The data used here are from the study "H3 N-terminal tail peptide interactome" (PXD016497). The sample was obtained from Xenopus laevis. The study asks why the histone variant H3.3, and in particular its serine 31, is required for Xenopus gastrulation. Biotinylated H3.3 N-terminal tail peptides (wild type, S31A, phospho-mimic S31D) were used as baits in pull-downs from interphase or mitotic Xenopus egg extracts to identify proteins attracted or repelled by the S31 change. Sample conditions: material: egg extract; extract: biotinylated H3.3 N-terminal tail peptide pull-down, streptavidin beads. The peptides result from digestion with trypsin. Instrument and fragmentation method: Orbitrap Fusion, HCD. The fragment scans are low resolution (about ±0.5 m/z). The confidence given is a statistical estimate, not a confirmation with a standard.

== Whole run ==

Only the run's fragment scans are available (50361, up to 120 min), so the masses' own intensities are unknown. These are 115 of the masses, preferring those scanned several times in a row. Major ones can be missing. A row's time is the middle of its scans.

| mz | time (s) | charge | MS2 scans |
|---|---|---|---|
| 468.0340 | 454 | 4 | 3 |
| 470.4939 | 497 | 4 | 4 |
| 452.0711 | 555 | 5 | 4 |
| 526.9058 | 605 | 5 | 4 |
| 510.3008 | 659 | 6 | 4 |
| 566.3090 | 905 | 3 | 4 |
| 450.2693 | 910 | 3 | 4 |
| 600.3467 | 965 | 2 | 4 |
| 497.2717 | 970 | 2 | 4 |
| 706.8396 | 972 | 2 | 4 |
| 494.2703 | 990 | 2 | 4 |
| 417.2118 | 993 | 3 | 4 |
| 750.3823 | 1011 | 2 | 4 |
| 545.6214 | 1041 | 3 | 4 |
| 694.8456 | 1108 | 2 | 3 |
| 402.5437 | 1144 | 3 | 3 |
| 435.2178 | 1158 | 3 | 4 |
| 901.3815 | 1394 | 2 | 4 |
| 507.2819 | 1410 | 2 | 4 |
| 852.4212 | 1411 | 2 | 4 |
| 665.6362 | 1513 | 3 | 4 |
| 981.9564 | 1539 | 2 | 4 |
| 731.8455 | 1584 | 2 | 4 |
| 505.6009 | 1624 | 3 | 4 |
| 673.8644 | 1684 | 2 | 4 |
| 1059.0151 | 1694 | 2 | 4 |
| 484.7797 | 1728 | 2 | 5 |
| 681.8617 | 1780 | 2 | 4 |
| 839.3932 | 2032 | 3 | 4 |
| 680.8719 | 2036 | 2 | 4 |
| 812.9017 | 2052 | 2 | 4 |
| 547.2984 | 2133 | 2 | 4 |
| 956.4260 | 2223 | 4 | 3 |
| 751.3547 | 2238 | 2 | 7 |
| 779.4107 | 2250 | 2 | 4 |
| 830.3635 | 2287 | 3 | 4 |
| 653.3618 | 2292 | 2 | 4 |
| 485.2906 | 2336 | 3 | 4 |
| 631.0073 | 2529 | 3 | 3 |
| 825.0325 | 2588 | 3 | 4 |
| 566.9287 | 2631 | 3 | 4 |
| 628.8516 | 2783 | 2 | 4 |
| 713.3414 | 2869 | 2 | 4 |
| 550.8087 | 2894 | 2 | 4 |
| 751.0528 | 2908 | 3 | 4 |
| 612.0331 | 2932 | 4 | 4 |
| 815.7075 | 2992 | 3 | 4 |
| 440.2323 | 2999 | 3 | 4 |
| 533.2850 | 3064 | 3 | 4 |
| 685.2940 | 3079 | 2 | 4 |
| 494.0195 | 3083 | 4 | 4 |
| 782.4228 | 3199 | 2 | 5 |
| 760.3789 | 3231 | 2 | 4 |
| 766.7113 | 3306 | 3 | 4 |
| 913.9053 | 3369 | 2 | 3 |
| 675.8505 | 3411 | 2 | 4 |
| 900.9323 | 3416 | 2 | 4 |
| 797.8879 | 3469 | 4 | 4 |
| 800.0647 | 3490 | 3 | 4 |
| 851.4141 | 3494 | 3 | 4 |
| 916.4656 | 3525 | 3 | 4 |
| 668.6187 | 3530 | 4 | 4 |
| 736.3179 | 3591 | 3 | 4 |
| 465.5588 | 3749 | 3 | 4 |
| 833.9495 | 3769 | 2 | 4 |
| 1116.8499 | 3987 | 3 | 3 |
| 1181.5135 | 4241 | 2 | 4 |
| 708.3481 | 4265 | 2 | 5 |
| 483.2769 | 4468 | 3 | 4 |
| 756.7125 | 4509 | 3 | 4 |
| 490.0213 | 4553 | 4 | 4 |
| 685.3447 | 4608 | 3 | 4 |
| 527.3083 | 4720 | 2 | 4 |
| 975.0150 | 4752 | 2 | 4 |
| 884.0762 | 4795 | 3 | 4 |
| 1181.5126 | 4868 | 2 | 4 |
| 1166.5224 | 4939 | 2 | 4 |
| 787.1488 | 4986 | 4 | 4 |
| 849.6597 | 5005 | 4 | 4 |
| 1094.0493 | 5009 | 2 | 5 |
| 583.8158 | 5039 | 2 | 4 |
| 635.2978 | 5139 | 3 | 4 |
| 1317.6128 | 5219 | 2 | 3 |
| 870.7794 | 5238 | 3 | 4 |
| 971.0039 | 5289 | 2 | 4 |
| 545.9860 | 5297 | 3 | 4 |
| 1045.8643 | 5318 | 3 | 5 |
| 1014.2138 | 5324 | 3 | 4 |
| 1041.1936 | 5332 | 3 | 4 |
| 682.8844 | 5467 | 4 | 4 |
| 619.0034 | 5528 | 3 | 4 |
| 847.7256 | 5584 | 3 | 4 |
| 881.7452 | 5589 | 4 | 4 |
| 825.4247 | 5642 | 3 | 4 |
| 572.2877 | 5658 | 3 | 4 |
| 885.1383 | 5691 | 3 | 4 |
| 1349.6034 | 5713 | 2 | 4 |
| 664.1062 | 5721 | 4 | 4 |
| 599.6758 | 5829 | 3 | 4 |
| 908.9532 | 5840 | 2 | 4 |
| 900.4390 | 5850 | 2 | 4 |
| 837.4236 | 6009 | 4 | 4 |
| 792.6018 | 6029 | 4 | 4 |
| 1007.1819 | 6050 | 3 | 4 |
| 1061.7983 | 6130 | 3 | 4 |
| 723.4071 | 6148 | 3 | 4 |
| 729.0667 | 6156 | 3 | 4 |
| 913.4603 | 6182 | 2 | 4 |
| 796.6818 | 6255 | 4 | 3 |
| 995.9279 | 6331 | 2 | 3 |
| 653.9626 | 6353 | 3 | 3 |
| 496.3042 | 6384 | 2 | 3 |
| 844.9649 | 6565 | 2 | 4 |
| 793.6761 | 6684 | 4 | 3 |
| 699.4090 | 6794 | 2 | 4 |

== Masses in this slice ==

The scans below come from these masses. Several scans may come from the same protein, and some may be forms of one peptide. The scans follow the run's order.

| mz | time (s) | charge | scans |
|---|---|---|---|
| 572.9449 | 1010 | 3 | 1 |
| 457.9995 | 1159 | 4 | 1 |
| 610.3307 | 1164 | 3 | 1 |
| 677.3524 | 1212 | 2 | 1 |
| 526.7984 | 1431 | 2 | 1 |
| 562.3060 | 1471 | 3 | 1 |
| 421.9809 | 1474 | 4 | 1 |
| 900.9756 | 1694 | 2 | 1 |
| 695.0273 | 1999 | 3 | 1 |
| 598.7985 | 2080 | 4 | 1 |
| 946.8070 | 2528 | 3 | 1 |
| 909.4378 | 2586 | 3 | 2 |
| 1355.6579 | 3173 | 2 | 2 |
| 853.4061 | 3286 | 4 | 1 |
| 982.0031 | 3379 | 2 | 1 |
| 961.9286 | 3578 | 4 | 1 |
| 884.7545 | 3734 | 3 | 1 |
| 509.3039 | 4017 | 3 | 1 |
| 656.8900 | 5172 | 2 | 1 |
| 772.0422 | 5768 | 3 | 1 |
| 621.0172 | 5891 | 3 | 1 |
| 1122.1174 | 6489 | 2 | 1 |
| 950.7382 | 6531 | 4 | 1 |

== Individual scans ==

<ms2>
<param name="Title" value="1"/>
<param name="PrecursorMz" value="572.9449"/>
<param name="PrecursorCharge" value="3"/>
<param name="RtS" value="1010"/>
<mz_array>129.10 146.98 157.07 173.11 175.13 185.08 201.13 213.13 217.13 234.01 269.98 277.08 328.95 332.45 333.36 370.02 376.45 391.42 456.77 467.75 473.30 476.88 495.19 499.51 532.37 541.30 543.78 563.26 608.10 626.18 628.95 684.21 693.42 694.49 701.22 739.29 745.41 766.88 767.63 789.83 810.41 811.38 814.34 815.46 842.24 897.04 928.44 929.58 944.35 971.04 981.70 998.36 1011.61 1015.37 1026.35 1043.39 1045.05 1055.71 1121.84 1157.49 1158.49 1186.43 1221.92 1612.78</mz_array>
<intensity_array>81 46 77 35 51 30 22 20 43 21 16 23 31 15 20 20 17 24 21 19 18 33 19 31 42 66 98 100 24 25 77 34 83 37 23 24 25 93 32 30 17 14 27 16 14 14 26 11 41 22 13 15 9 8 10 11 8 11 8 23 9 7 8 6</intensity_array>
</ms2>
Rank 1: SPFEVNVDKSHGDASK (firm, 99%)
Source protein: Filamin-A isoform X1 (LOC108699999, A0A8J1LP05)
Explained peaks: 146.98 y(1) +K, 234.01 y(2) +S, 476.88 y(5) +GDA, 701.22 y(7) +SH, 277.08 y(8)^3 +K, 944.35 y(9) +D, 1043.39 y(10) +V, 1157.49 y(11) +N, 628.95 y(12)^2 +V, 693.42 y(13)^2 +E, 766.88 y(14)^2 +F, 185.08 b(2) +SP, 495.19 b(14)^3, 129.10 y(1)-18, 1026.35 y(10)-17, 1612.78 y(15)-17, 998.36 b(9)-18, 157.07 a(2), 684.21 y(7)-17 or y(13)-18^2, 1158.49 y(11) isotope

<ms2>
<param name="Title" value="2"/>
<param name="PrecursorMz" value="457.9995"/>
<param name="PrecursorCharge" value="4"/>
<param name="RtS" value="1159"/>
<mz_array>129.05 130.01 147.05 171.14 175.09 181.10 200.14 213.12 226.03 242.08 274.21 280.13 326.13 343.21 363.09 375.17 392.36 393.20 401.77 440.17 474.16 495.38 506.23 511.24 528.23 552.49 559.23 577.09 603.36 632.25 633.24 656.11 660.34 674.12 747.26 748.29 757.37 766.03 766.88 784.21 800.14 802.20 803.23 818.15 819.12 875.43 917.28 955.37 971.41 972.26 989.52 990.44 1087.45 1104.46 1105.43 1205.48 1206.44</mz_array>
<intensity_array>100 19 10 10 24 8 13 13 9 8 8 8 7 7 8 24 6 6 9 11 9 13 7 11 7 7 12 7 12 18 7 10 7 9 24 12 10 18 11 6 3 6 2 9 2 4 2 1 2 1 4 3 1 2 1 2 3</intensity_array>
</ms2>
Rank 1: VAKPDITDNKDGTVTVR (firm, 99%)
Source protein: Filamin-A isoform X1 (LOC108699999, A0A8J1LP05)
Explained peaks: 175.09 y(1) +R, 274.21 y(2) +V, 375.17 y(3) +T, 474.16 y(4) +V, 632.25 y(6) +GT, 747.26 y(7) +D, 875.43 y(8) +K, 989.52 y(9) +N, 495.38 y(9)^2, 1104.46 y(10) +D, 1205.48 y(11) +T, 603.36 y(11)^2, 766.03 y(14)^2 +PDI, 171.14 b(2) +VA, 511.24 b(5) +KPD, 363.09 b(7)^2 or y(10)-18^3, 757.37 y(14)-17^2 or y(14)-18^2, 633.24 y(6) isotope, 748.29 y(7) isotope, 990.44 y(9) isotope, 1105.43 y(10) isotope

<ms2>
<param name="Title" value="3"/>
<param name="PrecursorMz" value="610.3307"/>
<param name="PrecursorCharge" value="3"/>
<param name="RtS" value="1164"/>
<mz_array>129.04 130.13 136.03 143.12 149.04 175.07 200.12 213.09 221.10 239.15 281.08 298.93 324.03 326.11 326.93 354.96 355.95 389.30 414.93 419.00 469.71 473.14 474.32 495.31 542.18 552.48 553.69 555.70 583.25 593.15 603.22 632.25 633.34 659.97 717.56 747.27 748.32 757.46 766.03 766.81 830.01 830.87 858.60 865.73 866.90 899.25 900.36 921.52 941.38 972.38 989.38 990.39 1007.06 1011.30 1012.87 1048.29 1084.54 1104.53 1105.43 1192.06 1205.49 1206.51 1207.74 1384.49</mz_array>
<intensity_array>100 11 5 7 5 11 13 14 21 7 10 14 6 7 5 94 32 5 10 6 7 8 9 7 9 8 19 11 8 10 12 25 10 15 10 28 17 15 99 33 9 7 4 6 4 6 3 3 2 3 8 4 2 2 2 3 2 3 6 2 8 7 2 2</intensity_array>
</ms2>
The same neutral mass as scan 2, at another charge and at about the same time. Recurring here: that scan's y(6), y(7), y(9), y(9)^2, y(10), y(11), y(11)^2 and y(14)^2.
Rank 1: VAKPDITDNKDGTVTVR (firm, 99%)
Source protein: Filamin-A isoform X1 (LOC108699999, A0A8J1LP05)
Explained peaks: 175.07 y(1) +R, 474.32 y(4) +VTV, 632.25 y(6) +GT, 747.27 y(7) +D, 989.38 y(9) +NK, 495.31 y(9)^2, 1104.53 y(10) +D, 1205.49 y(11) +T, 603.22 y(11)^2, 659.97 y(12)^2 +I, 717.56 y(13)^2 +D, 766.03 y(14)^2 +P, 830.01 y(15)^2 +K, 553.69 y(15)^3, 865.73 y(16)^2 +A, 298.93 b(3) +VAK, 542.18 b(10)^2, 972.38 y(9)-17, 281.08 b(3)-18, 143.12 a(2), 633.34 y(6) isotope, 748.32 y(7) isotope, 990.39 y(9) isotope

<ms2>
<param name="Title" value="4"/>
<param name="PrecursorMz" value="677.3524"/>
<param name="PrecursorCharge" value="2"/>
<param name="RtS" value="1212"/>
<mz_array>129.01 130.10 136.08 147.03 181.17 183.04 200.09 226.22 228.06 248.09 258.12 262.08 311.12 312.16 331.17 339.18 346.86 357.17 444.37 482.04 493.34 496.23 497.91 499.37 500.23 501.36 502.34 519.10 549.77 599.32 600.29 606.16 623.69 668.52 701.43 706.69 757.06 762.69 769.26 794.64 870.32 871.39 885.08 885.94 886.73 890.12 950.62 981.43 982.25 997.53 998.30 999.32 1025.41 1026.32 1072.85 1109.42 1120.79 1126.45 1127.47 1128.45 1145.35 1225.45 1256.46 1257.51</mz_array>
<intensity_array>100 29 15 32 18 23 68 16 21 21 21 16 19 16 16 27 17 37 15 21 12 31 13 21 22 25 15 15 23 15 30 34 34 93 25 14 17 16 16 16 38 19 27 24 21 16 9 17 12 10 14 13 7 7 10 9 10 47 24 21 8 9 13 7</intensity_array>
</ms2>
Rank 1: QVGAQTYSATVTK (firm, 99%)
Source protein: WD repeat domain phosphoinositide-interacting protein 2 (wipi2, Q7ZWU5)
Explained peaks: 147.03 y(1) +K, 248.09 y(2) +T, 519.10 y(5) +ATV, 606.16 y(6) +S, 769.26 y(7) +Y, 870.32 y(8) +T, 998.30 y(9) +Q, 1126.45 y(11) +GA, 1225.45 y(12) +V, 228.06 b(2) +QV, 129.01 y(1)-18, 981.43 y(9)-17, 1109.42 y(11)-17, 339.18 b(4)-17, 200.09 a(2), 668.52 precursor-18^2, 136.08 imm Y, 871.39 y(8) isotope, 982.25 y(9)-17 isotope, 1127.47 y(11) isotope

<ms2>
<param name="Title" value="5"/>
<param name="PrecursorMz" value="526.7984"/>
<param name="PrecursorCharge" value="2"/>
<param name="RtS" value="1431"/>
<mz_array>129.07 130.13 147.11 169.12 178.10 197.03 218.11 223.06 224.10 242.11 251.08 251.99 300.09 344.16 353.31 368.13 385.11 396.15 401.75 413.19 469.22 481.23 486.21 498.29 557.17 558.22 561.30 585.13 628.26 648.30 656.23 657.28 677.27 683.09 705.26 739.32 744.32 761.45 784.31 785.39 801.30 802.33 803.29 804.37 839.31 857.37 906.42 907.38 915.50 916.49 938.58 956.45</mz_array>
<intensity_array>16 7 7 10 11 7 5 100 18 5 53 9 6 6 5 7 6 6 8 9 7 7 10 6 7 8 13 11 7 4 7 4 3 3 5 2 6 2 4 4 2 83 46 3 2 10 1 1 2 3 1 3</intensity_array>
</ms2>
Rank 1: HIPGSPFVAK (firm, 99%)
Source protein: Filamin-A isoform X1 (LOC108699999, A0A8J1LP05)
Explained peaks: 147.11 y(1) +K, 218.11 y(2) +A, 561.30 y(5) +PFV, 648.30 y(6) +S, 705.26 y(7) +G, 353.31 y(7)^2, 802.33 y(8) +P, 401.75 y(8)^2, 915.50 y(9) +I, 251.08 b(2) +HI, 906.42 b(9), 129.07 y(1)-18, 300.09 y(3)-17, 784.31 y(8)-18, 785.39 y(8)-17, 223.06 a(2), 803.29 y(8) isotope

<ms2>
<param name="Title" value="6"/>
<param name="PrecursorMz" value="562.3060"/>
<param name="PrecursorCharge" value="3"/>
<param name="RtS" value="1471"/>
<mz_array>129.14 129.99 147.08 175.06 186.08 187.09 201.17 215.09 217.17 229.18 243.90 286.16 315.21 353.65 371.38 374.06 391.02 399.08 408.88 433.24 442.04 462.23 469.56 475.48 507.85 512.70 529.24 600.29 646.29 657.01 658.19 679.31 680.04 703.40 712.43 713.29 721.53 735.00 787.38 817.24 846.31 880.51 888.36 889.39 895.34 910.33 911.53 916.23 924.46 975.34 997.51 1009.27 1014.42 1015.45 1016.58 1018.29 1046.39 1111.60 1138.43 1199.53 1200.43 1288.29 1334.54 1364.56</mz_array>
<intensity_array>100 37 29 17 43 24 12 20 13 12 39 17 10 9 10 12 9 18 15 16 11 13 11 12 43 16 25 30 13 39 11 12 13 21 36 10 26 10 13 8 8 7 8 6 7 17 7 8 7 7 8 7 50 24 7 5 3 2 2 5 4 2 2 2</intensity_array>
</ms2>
Rank 1: SGVEIGKPTHFTVNAK (good, 90%)
Source protein: Filamin-A isoform X1 (LOC108699999, A0A8J1LP05)
Explained peaks: 147.08 y(1) +K, 679.31 y(6), 408.88 y(7)^2 +H, 1014.42 y(9) +PT, 507.85 y(9)^2, 1199.53 y(11) +GK, 600.29 y(11)^2, 657.01 y(12)^2 +I, 721.53 y(13)^2 +E, 243.90 b(3) +SGV, 129.14 y(1)-18, 201.17 y(2)-17, 315.21 y(3)-17, 997.51 y(9)-17, 712.43 y(13)-18^2, 1015.45 y(9) isotope, 1200.43 y(11) isotope

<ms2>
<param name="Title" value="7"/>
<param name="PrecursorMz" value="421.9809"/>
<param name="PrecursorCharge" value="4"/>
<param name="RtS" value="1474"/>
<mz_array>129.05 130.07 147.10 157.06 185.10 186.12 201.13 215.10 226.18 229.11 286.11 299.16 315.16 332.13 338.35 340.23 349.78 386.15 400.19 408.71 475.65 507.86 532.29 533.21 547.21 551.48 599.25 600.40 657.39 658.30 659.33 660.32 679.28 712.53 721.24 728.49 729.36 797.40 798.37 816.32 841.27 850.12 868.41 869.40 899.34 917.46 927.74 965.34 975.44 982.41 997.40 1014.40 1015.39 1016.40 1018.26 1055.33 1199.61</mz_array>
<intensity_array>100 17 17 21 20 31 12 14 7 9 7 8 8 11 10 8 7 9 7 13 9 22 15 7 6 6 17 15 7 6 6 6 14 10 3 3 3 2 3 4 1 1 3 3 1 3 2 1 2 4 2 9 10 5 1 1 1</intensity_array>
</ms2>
The same neutral mass as scan 6, at another charge and at about the same time. The peaks in common include scan 6's y(1), y(6), y(7)^2, y(9), y(9)^2, y(11) and y(13)^2.
Rank 1: SGVEIGKPTHFTVNAK (firm, 99%)
Source protein: Filamin-A isoform X1 (LOC108699999, A0A8J1LP05)
Explained peaks: 147.10 y(1) +K, 332.13 y(3) +NA, 532.29 y(5) +TV, 679.28 y(6) +F, 340.23 y(6)^2, 816.32 y(7) +H, 408.71 y(7)^2, 917.46 y(8) +T, 1014.40 y(9) +P, 507.86 y(9)^2, 1199.61 y(11) +GK, 721.24 y(13)^2 +EI, 869.40 b(9), 129.05 y(1)-18, 201.13 y(2)-17, 315.16 y(3)-17, 798.37 y(7)-18, 712.53 y(13)-18^2, 533.21 y(5) isotope

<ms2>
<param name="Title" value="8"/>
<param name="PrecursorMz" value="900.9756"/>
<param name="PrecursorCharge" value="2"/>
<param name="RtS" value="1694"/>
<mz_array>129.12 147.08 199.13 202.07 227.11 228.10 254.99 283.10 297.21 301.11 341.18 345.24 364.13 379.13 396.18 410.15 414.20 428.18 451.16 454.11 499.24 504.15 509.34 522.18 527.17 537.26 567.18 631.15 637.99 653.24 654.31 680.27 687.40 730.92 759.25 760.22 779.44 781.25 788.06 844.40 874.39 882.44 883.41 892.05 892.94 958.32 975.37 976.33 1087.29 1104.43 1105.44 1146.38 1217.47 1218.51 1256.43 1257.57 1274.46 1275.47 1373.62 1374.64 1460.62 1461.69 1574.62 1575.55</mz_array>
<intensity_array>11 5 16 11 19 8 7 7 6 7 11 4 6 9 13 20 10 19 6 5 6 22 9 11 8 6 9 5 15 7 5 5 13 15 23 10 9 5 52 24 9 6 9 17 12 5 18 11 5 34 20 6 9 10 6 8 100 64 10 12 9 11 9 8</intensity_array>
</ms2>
Rank 1: ILNSVGIETDQQRAEK (firm, 99%)
Source protein: Large ribosomal subunit protein P2 (rplp2.S, Q6GQC6)
Explained peaks: 147.08 y(1) +K, 631.15 y(5), 759.25 y(6) +Q, 874.39 y(7) +D, 975.37 y(8) +T, 1104.43 y(9) +E, 1217.47 y(10) +I, 1274.46 y(11) +G, 637.99 y(11)^2, 1373.62 y(12) +V, 687.40 y(12)^2, 1460.62 y(13) +S, 730.92 y(13)^2, 1574.62 y(14) +N, 788.06 y(14)^2, 844.40 y(15)^2 +L, 227.11 b(2) +IL, 341.18 b(3) +N, 428.18 b(4) +S, 527.17 b(5) +V, 958.32 y(8)-17, 1087.29 y(9)-17, 1256.43 y(11)-18, 1257.57 y(11)-17, 410.15 b(4)-18, 509.34 b(5)-18, 567.18 b(6)-17, 680.27 b(7)-17, 199.13 a(2), 499.24 a(5), 892.05 precursor-18^2, 760.22 y(6) isotope, 976.33 y(8) isotope, 1105.44 y(9) isotope, 1275.47 y(11) isotope, 1461.69 y(13) isotope, 1575.55 y(14) isotope

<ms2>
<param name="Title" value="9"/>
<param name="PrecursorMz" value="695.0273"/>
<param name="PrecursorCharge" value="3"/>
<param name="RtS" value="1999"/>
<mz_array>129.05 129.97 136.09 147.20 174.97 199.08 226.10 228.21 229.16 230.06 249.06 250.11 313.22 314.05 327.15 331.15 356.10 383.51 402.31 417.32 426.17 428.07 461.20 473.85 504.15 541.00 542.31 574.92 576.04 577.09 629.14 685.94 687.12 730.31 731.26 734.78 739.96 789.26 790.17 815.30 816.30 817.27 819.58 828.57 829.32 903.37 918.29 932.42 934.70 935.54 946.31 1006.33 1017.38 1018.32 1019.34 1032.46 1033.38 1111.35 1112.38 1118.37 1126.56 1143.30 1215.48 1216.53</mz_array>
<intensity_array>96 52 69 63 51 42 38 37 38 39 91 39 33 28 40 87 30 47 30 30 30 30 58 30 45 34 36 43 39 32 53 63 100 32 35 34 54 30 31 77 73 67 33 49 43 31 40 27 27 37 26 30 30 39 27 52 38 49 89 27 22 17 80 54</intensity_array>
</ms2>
Rank 1: TPQTPSKQPTAESEALELR (firm, 99%)
Source protein: Nucleoporin NUP188 (nup188.S, A0A1L8F1N1)
Explained peaks: 174.97 y(1) +R, 417.32 y(3) +EL, 730.31 y(6) +EAL, 946.31 y(8) +ES, 473.85 y(8)^2, 1017.38 y(9) +A, 1118.37 y(10) +T, 1215.48 y(11) +P, 828.57 y(15)^2, 629.14 y(17)^3 +QT, 199.08 b(2) +TP, 327.15 b(3) +Q, 428.07 b(4) +T, 1216.53 y(11) isotope

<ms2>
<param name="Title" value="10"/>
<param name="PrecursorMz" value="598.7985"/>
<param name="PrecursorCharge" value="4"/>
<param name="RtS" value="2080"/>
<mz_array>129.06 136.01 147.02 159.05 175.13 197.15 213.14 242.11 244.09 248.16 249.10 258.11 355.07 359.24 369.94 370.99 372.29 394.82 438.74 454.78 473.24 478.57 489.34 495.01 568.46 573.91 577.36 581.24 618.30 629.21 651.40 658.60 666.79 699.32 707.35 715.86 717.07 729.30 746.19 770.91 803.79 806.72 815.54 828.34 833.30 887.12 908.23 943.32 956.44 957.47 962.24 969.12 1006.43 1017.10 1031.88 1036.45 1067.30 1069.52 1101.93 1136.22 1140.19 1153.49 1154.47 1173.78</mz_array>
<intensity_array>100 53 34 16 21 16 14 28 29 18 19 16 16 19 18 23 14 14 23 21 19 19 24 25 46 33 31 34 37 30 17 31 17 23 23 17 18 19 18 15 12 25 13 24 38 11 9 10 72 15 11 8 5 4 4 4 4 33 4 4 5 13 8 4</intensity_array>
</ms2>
Rank 1: QLQHDRDLFYNQSQELQTK selected as M+1 (firm, 98%)
Source protein: Hamartin isoform X1 (tsc1.S, A0A8J0TG50)
Explained peaks: 147.02 y(1) +K, 248.16 y(2) +T, 489.34 y(4) +LQ, 618.30 y(5) +E, 746.19 y(6) +Q, 833.30 y(7) +S, 629.21 y(15)^3, 242.11 b(2) +QL, 1006.43 b(8), 1153.49 b(9) +F, 577.36 b(9)^2, 658.60 b(10)^2 +Y, 715.86 b(11)^2 +N, 129.06 y(1)-18, 359.24 y(3)-17, 729.30 y(6)-17, 1067.30 y(17)-17^2, 568.46 b(9)-18^2, 770.91 b(12)-18^2, 136.01 imm Y, 1154.47 b(9) isotope

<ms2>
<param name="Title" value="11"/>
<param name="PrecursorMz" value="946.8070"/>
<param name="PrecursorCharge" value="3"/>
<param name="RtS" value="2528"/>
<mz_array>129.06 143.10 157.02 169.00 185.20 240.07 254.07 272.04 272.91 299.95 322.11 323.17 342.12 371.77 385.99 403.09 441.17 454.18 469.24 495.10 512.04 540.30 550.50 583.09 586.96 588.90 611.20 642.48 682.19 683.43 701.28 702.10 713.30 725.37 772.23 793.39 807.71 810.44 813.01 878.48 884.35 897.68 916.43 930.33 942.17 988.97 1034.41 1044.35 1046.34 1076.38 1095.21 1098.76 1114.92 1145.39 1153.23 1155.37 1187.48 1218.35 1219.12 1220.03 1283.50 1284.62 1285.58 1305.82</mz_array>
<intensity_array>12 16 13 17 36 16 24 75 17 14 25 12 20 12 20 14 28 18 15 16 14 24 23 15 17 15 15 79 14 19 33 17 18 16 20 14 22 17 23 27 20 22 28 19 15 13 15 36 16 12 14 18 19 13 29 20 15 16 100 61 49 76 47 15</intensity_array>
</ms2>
Rank 1: LASMPSGGAVAAAAGGGSAAPAAGGSAAPAEEKK (good, 90%)
Source protein: Large ribosomal subunit protein P2 (rplp2.S, Q6GQC6)
Explained peaks: 701.28 y(6), 930.33 y(9) +SAA, 1044.35 y(11) +GG, 1283.50 y(14) +PAA, 642.48 y(14)^2, 1284.62 y(31)^2, 185.20 b(2) +LA, 272.04 b(3) +S, 403.09 b(4) +M, 942.17 b(11), 1155.37 b(14) +AAA, 897.68 b(23)^2, 254.07 b(3)-18, 157.02 a(2), 713.30 y(16)^2 or y(26)^3, 772.23 y(7) or b(9), 1034.41 y(25)^2 or b(27)^2, 1218.35 y(30)^2 or b(31)^2, 702.10 y(6) isotope

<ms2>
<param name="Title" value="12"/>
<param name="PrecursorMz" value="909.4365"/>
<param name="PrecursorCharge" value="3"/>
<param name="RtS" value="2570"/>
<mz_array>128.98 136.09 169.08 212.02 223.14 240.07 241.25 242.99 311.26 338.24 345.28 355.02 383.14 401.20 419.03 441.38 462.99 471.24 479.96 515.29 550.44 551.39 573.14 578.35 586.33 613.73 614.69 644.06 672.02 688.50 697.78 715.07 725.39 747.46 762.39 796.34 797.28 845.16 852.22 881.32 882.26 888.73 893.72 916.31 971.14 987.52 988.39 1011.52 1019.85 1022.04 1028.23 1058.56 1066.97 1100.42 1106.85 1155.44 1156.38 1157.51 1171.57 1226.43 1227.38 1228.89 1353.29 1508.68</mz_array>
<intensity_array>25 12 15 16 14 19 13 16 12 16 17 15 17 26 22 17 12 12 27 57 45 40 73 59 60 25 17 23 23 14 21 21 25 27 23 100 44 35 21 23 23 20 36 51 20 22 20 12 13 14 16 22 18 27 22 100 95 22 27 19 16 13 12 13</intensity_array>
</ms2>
Rank 1: LASM(+15.99)PSGGAVAAAAGGGSAAPAAGGSAAPAEEK (good, 90%)
Source protein: Large ribosomal subunit protein P2 (rplp2.S, Q6GQC6)
Explained peaks: 573.14 y(5), 916.31 y(10), 1155.44 y(13) +PAA, 578.35 y(13)^2, 1226.43 y(14) +A, 613.73 y(14)^2, 419.03 b(4), 515.29 b(12)^2, 1100.42 b(13) +A, 1171.57 b(14) +A, 586.33 b(14)^2, 672.02 b(17)^2 +GGG, 128.98 y(1)-18, 1227.38 y(14) isotope

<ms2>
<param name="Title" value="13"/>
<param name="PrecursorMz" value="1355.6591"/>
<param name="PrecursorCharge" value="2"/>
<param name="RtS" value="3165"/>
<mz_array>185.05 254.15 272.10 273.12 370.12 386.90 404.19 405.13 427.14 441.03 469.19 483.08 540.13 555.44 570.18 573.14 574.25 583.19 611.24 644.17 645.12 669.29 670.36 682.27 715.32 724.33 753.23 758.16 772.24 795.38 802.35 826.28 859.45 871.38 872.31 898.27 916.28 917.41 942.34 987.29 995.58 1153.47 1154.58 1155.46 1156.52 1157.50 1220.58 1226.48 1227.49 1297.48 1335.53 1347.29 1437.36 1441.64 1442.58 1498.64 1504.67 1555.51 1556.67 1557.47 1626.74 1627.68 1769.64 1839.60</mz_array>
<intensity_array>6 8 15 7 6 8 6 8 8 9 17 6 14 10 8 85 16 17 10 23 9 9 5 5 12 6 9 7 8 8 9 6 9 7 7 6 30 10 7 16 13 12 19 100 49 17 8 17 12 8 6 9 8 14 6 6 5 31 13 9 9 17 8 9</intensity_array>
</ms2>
Compared with scan 12, this peptide measures about 15.98 Da lighter. Recurring here: that scan's y(5), y(10) and y(14).
Rank 1: LASMPSGGAVAAAAGGGSAAPAAGGSAAPAEEK (firm, 99%)
Source protein: Large ribosomal subunit protein P2 (rplp2.S, Q6GQC6)
Explained peaks: 405.13 y(3) +EEK, 573.14 y(5) +PA, 715.32 y(7) +AA, 802.35 y(8) +S, 859.45 y(9) +G, 916.28 y(10) +G, 987.29 y(11) +A, 1226.48 y(14) +APA, 1297.48 y(15) +A, 1441.64 y(17) +GS, 1498.64 y(18) +G, 1555.51 y(19) +G, 1626.74 y(20) +A, 1154.58 y(29)^2, 185.05 b(2) +LA, 272.10 b(3) +S, 772.24 b(9), 871.38 b(10) +V, 942.34 b(11) +A, 898.27 y(10)-18, 254.15 b(3)-18, 483.08 b(5)-17, 570.18 b(6)-17, 644.17 y(6) or b(7), 1155.46 y(13) or b(14), 1347.29 precursor-17^2, 574.25 y(5) isotope, 917.41 y(10) isotope, 1227.49 y(14) isotope, 1442.58 y(17) isotope, 1556.67 y(19) isotope

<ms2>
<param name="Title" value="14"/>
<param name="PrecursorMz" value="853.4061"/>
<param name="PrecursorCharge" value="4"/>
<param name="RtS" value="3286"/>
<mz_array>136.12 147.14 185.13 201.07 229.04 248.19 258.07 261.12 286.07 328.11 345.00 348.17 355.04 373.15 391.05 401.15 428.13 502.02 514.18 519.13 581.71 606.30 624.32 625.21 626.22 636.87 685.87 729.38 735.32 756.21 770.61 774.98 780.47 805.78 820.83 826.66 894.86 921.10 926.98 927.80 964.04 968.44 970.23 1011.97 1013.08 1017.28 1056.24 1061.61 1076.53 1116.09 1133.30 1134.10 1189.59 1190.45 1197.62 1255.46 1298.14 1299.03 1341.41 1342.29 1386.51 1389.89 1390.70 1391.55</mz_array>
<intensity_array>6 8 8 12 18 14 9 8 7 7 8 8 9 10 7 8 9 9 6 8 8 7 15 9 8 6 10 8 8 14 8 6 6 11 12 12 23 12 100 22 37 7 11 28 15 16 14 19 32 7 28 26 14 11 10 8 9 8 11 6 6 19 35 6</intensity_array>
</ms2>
Against scan 4, this peptide measures about 2056.91 Da heavier. The peaks in common include scan 4's y(1), y(2), y(5) and y(6).
Rank 1: LDGSMEPSSEILESSSHDRQVGAQTYSATVTK (firm, 99%)
Source protein: WD repeat domain phosphoinositide-interacting protein 2 (wipi2, Q7ZWU5)
Explained peaks: 147.14 y(1) +K, 248.19 y(2) +T, 519.13 y(5) +ATV, 606.30 y(6) +S, 968.44 y(18)^2, 1011.97 y(19)^2 +S, 1076.53 y(20)^2 +E, 1133.30 y(21)^2 +L, 1189.59 y(22)^2 +I, 1341.41 y(25)^2 +SSE, 1389.89 y(26)^2 +P, 926.98 y(26)^3, 1061.61 y(30)^3, 229.04 b(2) +LD, 286.07 b(3) +G, 373.15 b(4) +S, 964.04 y(27)-18^3, 355.04 b(4)-18, 201.07 a(2), 258.07 a(3), 136.12 imm Y

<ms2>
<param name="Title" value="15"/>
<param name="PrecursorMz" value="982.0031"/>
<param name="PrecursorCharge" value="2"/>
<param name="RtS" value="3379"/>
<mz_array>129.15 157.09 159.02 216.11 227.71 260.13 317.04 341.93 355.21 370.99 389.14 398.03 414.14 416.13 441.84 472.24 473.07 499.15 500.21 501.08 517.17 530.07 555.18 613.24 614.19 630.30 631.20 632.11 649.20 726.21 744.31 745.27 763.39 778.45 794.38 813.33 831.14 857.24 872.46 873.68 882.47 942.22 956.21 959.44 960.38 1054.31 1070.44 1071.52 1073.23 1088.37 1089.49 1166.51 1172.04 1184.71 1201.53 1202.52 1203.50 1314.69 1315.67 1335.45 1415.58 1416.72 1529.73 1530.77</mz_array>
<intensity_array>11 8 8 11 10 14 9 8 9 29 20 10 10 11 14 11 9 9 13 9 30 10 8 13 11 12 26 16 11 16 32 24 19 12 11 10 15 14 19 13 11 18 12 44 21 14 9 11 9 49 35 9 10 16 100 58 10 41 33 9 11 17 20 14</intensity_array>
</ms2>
Rank 1: ASSSTNTILESQNIQELK (firm, 99%)
Source protein: Peroxisomal membrane protein PEX14 (pex14.L, A0A8J0T8A1)
Explained peaks: 260.13 y(2) +LK, 389.14 y(3) +E, 517.17 y(4) +Q, 630.30 y(5) +I, 744.31 y(6) +N, 872.46 y(7) +Q, 959.44 y(8) +S, 1088.37 y(9) +E, 1201.53 y(10) +L, 1314.69 y(11) +I, 1415.58 y(12) +T, 1529.73 y(13) +N, 159.02 b(2) +AS, 649.20 b(7), 500.21 y(4)-17, 613.24 y(5)-17, 1070.44 y(9)-18, 416.13 b(5)-18, 530.07 b(6)-18, 631.20 b(7)-18, 960.38 y(8) isotope, 1089.49 y(9) isotope, 1202.52 y(10) isotope, 1315.67 y(11) isotope, 1530.77 y(13) isotope

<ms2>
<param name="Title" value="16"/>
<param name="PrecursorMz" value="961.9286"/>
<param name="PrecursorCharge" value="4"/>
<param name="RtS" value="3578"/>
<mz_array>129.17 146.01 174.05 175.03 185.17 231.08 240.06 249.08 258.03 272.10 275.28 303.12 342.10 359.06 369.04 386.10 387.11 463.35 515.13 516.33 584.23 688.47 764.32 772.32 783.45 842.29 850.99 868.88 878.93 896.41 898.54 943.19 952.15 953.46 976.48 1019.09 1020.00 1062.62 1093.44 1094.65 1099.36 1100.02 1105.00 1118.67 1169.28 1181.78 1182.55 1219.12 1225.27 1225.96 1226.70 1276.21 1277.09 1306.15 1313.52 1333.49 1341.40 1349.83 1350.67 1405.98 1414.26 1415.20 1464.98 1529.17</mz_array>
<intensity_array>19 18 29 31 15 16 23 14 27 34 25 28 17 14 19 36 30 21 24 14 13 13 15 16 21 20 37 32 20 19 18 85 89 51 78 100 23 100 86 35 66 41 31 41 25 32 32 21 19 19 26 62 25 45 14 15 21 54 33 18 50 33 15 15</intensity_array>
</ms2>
Rank 1: (+42.01)-METEQEEVEFTNTEANGKRPAEDMEEEQAFKR (good, 90%)
Source protein: Heterogeneous nuclear ribonucleoprotein K (hnrnpk.S, Q7ZXK8)
Explained peaks: 175.03 y(1) +R, 584.23 y(9)^2, 1225.96 y(21)^2, 1276.21 y(22)^2 +T, 1349.83 y(23)^2 +F, 1414.26 y(24)^2 +E, 943.19 y(24)^3, 976.48 y(25)^3 +V, 1019.09 y(26)^3 +E, 1105.00 y(28)^3 +QE, 174.05 b(1) +(+42.01)-M, 386.10 b(3)-18, 515.13 b(4)-18, 772.32 b(6)-18, 146.01 a(1), 303.12 y(2) or b(2)

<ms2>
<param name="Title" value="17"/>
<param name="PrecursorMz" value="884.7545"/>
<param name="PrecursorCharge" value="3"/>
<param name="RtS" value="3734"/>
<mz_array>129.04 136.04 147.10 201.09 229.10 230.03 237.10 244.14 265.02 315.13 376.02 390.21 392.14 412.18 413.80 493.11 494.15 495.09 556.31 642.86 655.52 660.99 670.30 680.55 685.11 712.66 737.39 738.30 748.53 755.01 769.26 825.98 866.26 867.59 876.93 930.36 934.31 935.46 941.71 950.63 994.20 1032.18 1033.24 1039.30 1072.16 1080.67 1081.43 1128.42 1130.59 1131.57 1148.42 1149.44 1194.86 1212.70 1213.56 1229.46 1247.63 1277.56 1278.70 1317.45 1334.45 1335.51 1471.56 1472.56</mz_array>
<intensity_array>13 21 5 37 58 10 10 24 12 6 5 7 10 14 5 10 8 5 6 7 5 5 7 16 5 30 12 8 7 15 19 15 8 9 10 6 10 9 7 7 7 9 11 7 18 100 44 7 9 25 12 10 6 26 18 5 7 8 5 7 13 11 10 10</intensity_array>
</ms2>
Rank 1: VEYTPYEEGIHSVDVTYNGSPAPK (firm, 99%)
Source protein: Filamin-A isoform X1 (LOC108699999, A0A8J1LP05)
Explained peaks: 147.10 y(1) +K, 244.14 y(2) +P, 315.13 y(3) +A, 412.18 y(4) +P, 556.31 y(6) +GS, 670.30 y(7) +N, 934.31 y(9) +TY, 1148.42 y(11) +DV, 1247.63 y(12) +V, 1334.45 y(13) +S, 1471.56 y(14) +H, 950.63 y(18)^2, 1032.18 y(19)^2 +Y, 1080.67 y(20)^2 +P, 1212.70 y(22)^2 +YT, 1277.56 y(23)^2 +E, 229.10 b(2) +VE, 392.14 b(3) +Y, 493.11 b(4) +T, 129.04 y(1)-18, 1229.46 y(12)-18, 876.93 y(17)-18^2, 201.09 a(2), 136.04 imm Y, 1149.44 y(11) isotope, 1335.51 y(13) isotope, 1472.56 y(14) isotope

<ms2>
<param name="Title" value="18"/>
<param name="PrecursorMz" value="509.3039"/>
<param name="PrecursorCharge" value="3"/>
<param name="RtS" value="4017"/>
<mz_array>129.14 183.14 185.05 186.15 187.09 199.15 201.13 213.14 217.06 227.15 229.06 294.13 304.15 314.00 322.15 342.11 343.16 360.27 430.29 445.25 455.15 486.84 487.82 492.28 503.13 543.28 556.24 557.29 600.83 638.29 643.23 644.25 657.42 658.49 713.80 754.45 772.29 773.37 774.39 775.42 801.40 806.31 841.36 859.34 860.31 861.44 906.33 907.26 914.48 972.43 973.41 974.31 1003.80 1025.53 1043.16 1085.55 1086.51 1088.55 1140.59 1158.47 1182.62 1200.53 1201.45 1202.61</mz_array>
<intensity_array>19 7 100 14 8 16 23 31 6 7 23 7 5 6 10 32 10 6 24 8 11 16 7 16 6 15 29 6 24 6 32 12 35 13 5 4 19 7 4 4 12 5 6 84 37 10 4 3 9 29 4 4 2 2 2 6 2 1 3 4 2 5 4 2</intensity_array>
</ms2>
Rank 1: VILDLISESPVKGR (firm, 99%)
Source protein: Heterogeneous nuclear ribonucleoprotein K (hnrnpk.S, Q7ZXK8)
Explained peaks: 360.27 y(3) +KGR, 556.24 y(5) +PV, 643.23 y(6) +S, 322.15 y(6)^2, 772.29 y(7) +E, 859.34 y(8) +S, 430.29 y(8)^2, 972.43 y(9) +I, 486.84 y(9)^2, 1085.55 y(10) +L, 543.28 y(10)^2, 1200.53 y(11) +D, 600.83 y(11)^2, 657.42 y(12)^2 +L, 713.80 y(13)^2 +I, 213.14 b(2) +VI, 754.45 b(7), 342.11 y(3)-18, 841.36 y(8)-18, 185.05 a(2), 557.29 y(5) isotope, 644.25 y(6) isotope, 773.37 y(7) isotope, 860.31 y(8) isotope, 973.41 y(9) isotope, 1086.51 y(10) isotope, 1201.45 y(11) isotope

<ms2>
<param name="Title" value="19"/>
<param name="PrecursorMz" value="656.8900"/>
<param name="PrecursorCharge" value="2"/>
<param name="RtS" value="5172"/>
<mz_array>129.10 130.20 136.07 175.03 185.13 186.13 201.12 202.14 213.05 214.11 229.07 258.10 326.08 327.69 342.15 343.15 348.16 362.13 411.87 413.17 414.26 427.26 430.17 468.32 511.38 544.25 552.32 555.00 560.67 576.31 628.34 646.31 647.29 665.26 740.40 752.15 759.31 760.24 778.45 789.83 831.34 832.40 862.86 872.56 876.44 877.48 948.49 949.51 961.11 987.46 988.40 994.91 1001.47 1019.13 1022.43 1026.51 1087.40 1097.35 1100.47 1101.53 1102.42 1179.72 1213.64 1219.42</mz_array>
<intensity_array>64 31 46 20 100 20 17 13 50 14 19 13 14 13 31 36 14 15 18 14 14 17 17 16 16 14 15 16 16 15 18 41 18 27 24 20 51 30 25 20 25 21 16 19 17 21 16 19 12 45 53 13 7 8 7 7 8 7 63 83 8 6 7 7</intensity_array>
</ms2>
Compared with scan 18, this peptide measures about 213.12 Da lighter. The peaks in common include scan 18's b(2). Shifted by that mass: that scan's y(5) to 343.15 (y(3) here), y(6) to 430.17 (y(4) here), y(8) to 646.31 (y(6) here), y(9) to 759.31 (y(7) here), y(10) to 872.56 (y(8) here).
Rank 1: VILDLISESPVK (firm, 99%)
Source protein: Heterogeneous nuclear ribonucleoprotein K (hnrnpk.S, Q7ZXK8)
Explained peaks: 343.15 y(3) +PVK, 430.17 y(4) +S, 646.31 y(6) +SE, 759.31 y(7) +I, 872.56 y(8) +L, 987.46 y(9) +D, 1100.47 y(10) +L, 1213.64 y(11) +I, 213.05 b(2) +VI, 129.10 y(1)-18, 229.07 y(2)-17, 185.13 a(2), 326.08 b(3) or y(3)-17, 413.17 a(4) or y(4)-17, 647.29 y(6) isotope, 760.24 y(7) isotope

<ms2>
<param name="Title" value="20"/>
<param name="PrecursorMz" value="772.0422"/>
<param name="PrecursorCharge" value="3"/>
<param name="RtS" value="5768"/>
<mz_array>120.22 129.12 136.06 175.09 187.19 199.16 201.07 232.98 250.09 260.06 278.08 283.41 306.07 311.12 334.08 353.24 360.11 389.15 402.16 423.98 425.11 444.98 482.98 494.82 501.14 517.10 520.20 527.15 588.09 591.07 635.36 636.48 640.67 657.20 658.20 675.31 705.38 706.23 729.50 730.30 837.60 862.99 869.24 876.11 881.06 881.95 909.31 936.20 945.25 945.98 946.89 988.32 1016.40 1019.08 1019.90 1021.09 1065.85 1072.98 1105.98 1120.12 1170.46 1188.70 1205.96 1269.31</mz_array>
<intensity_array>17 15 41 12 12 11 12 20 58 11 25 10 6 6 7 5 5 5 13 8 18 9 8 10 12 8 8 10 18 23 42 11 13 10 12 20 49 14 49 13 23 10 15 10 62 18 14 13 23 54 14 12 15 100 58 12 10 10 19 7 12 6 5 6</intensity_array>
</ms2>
Rank 1: NYFESTDGLIWVVDSADRAR (firm, 99%)
Source protein: ADP-ribosylation factor-like protein 2 (arl2.L, Q5HZL3)
Explained peaks: 175.09 y(1) +R, 402.16 y(3) +RA, 517.10 y(4) +D, 675.31 y(6) +SA, 988.32 y(9) +VVD, 494.82 y(9)^2, 729.50 y(13)^2, 837.60 y(15)^2 +TD, 881.06 y(16)^2 +S, 945.25 y(17)^2 +E, 1019.08 y(18)^2 +F, 278.08 b(2) +NY, 425.11 b(3) +F, 657.20 y(6)-18, 658.20 y(6)-17, 635.36 y(11)-18^2, 260.06 b(2)-18, 250.09 a(2), 588.09 y(10)^2 or y(5), 120.22 imm F, 136.06 imm Y

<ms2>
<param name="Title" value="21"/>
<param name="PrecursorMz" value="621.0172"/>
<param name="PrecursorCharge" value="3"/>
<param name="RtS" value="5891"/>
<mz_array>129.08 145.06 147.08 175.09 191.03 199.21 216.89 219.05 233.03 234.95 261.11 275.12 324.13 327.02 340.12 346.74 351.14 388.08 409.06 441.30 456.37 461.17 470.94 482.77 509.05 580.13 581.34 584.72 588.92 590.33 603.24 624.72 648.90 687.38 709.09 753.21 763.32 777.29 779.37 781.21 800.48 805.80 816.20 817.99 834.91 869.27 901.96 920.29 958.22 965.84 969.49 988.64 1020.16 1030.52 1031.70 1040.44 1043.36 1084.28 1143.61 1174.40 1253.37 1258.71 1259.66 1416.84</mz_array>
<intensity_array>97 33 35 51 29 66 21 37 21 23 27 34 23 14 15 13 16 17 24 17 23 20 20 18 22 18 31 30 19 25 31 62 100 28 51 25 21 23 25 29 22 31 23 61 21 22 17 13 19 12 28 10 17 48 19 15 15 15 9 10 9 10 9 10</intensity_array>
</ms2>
Rank 1: ILSMSADIETIGEILKK (firm, 99%)
Source protein: Heterogeneous nuclear ribonucleoprotein K (hnrnpk.S, Q7ZXK8)
Explained peaks: 147.08 y(1) +K, 275.12 y(2) +K, 388.08 y(3) +L, 687.38 y(6) +GEI, 800.48 y(7) +I, 1030.52 y(9) +ET, 1143.61 y(10) +I, 1258.71 y(11) +D, 1416.84 y(13) +SA, 709.09 y(13)^2, 817.99 y(15)^2 +SM, 603.24 b(6), 1174.40 b(11), 129.08 y(1)-18, 199.21 a(2), 1031.70 y(9) isotope, 1259.66 y(11) isotope

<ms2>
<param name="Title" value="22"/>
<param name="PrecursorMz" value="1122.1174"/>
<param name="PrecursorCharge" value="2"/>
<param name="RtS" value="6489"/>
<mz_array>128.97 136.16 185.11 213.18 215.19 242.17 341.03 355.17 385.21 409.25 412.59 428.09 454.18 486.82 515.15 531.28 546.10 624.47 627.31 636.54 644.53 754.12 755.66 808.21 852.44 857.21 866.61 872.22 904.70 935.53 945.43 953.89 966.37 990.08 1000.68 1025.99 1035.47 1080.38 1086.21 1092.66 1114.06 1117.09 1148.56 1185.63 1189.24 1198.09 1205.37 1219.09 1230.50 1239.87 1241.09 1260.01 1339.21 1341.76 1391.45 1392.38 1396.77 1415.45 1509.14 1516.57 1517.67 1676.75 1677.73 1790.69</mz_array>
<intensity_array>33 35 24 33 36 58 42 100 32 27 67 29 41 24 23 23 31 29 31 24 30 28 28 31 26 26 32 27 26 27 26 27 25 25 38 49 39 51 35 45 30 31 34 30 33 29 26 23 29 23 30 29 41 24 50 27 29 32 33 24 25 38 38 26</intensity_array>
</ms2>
Rank 1: QLLVLGEVNELYVEQLQQK (good, 90%); LQLVLGEVNELYVEQLQQK (speculative, 5%)
The peaks leave doubt about the order of one residue pair.
Source protein: Hamartin isoform X1 (tsc1.S, A0A8J0TG50)
Explained peaks (best match): 1035.47 y(8), 1148.56 y(9) +L, 1676.75 y(14), 945.43 y(16)^2 +VL, 242.17 b(2) +QL, 355.17 b(3) +L, 454.18 b(4) +V, 624.47 b(6) +LG, 852.44 b(8) +EV, 966.37 b(9) +N, 128.97 y(1)-18, 385.21 y(3)-18, 627.31 y(5)-17, 1114.06 precursor-17^2, 136.16 imm Y, 1677.73 y(14) isotope

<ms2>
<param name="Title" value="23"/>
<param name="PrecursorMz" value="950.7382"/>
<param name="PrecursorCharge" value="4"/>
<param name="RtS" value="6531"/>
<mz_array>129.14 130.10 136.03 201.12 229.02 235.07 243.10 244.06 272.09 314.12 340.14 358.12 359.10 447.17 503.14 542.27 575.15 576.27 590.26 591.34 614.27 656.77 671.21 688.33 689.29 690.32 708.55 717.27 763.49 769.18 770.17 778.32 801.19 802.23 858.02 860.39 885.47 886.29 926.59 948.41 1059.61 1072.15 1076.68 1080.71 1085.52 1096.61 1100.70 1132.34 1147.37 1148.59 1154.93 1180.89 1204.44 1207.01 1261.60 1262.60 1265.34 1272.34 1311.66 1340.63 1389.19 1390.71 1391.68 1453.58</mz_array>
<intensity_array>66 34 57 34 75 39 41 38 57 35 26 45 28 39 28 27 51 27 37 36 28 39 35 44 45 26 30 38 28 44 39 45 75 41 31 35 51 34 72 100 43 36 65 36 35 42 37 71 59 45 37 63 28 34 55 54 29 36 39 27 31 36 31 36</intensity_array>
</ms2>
Rank 1: IDEPLEGSDDRIITITGTQDQIQNAQFLLQNSVK (good, 90%)
Source protein: Heterogeneous nuclear ribonucleoprotein K (hnrnpk.S, Q7ZXK8)
Explained peaks: 447.17 y(4), 575.15 y(5) +Q, 688.33 y(6) +L, 801.19 y(7) +L, 948.41 y(8) +F, 1076.68 y(9) +Q, 1147.37 y(10) +A, 1261.60 y(11) +N, 229.02 b(2) +ID, 358.12 b(3) +E, 614.27 b(11)^2, 1340.63 b(12) +I, 1453.58 b(13) +I, 1085.52 b(20)^2, 340.14 b(3)-18, 201.12 a(2), 802.23 y(7) isotope, 1262.60 y(11) isotope

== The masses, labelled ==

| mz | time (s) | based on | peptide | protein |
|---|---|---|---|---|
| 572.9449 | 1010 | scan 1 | SPFEVNVDKSHGDASK | Filamin-A isoform X1 (A0A8J1LP05) |
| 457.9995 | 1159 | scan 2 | VAKPDITDNKDGTVTVR | Filamin-A isoform X1 (A0A8J1LP05) |
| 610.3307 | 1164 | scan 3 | VAKPDITDNKDGTVTVR | Filamin-A isoform X1 (A0A8J1LP05) |
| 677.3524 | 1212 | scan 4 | QVGAQTYSATVTK | wipi2 |
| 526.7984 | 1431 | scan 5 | HIPGSPFVAK | Filamin-A isoform X1 (A0A8J1LP05) |
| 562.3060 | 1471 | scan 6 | SGVEIGKPTHFTVNAK | Filamin-A isoform X1 (A0A8J1LP05) |
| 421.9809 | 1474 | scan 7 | SGVEIGKPTHFTVNAK | Filamin-A isoform X1 (A0A8J1LP05) |
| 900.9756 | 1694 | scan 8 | ILNSVGIETDQQRAEK | rplp2.S |
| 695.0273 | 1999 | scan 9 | TPQTPSKQPTAESEALELR | nup188.S |
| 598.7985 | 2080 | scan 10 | QLQHDRDLFYNQSQELQTK selected as M+1 | tsc1.S |
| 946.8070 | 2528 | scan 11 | LASMPSGGAVAAAAGGGSAAPAAGGSAAPAEEKK | rplp2.S |
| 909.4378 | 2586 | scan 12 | LASM(+15.99)PSGGAVAAAAGGGSAAPAAGGSAAPAEEK | rplp2.S |
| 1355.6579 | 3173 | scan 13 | LASMPSGGAVAAAAGGGSAAPAAGGSAAPAEEK | rplp2.S |
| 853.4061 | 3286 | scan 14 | LDGSMEPSSEILESSSHDRQVGAQTYSATVTK | wipi2 |
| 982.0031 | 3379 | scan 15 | ASSSTNTILESQNIQELK | pex14.L |
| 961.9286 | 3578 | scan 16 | (+42.01)-METEQEEVEFTNTEANGKRPAEDMEEEQAFKR | hnrnpk.S |
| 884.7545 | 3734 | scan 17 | VEYTPYEEGIHSVDVTYNGSPAPK | Filamin-A isoform X1 (A0A8J1LP05) |
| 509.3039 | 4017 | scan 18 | VILDLISESPVKGR | hnrnpk.S |
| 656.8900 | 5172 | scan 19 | VILDLISESPVK | hnrnpk.S |
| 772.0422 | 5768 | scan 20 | NYFESTDGLIWVVDSADRAR | arl2.L |
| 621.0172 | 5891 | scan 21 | ILSMSADIETIGEILKK | hnrnpk.S |
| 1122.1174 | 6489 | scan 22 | QLLVLGEVNELYVEQLQQK | tsc1.S |
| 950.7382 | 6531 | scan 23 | IDEPLEGSDDRIITITGTQDQIQNAQFLLQNSVK | hnrnpk.S |

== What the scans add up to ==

- Scans 1, 2, 3, 5, 6, 7 and 17: 5 peptides of Filamin-A isoform X1 (LOC108699999, A0A8J1LP05). These scans cover residues 366-381, 884-899, 1318-1341, 1812-1828 and 1939-1948 of its 2644 residues.
- Scans 4 and 14: 2 peptides of WD repeat domain phosphoinositide-interacting protein 2 (wipi2, Q7ZWU5). These scans cover residues 357-388 of its 435 residues.
- Scans 8, 11, 12 and 13: 3 peptides of Large ribosomal subunit protein P2 (rplp2.S, Q6GQC6). These scans cover residues 26-41 and 62-95 of its 115 residues.
- Scans 10 and 22: 2 peptides of Hamartin isoform X1 (tsc1.S, A0A8J0TG50). These scans cover residues 760-778 and 830-848 of its 1111 residues.
- Scans 16, 18, 19, 21 and 23: 5 peptides of Heterogeneous nuclear ribonucleoprotein K (hnrnpk.S, Q7ZXK8). These scans cover residues 1-32, 84-100, 181-194 and 356-389 of its 399 residues.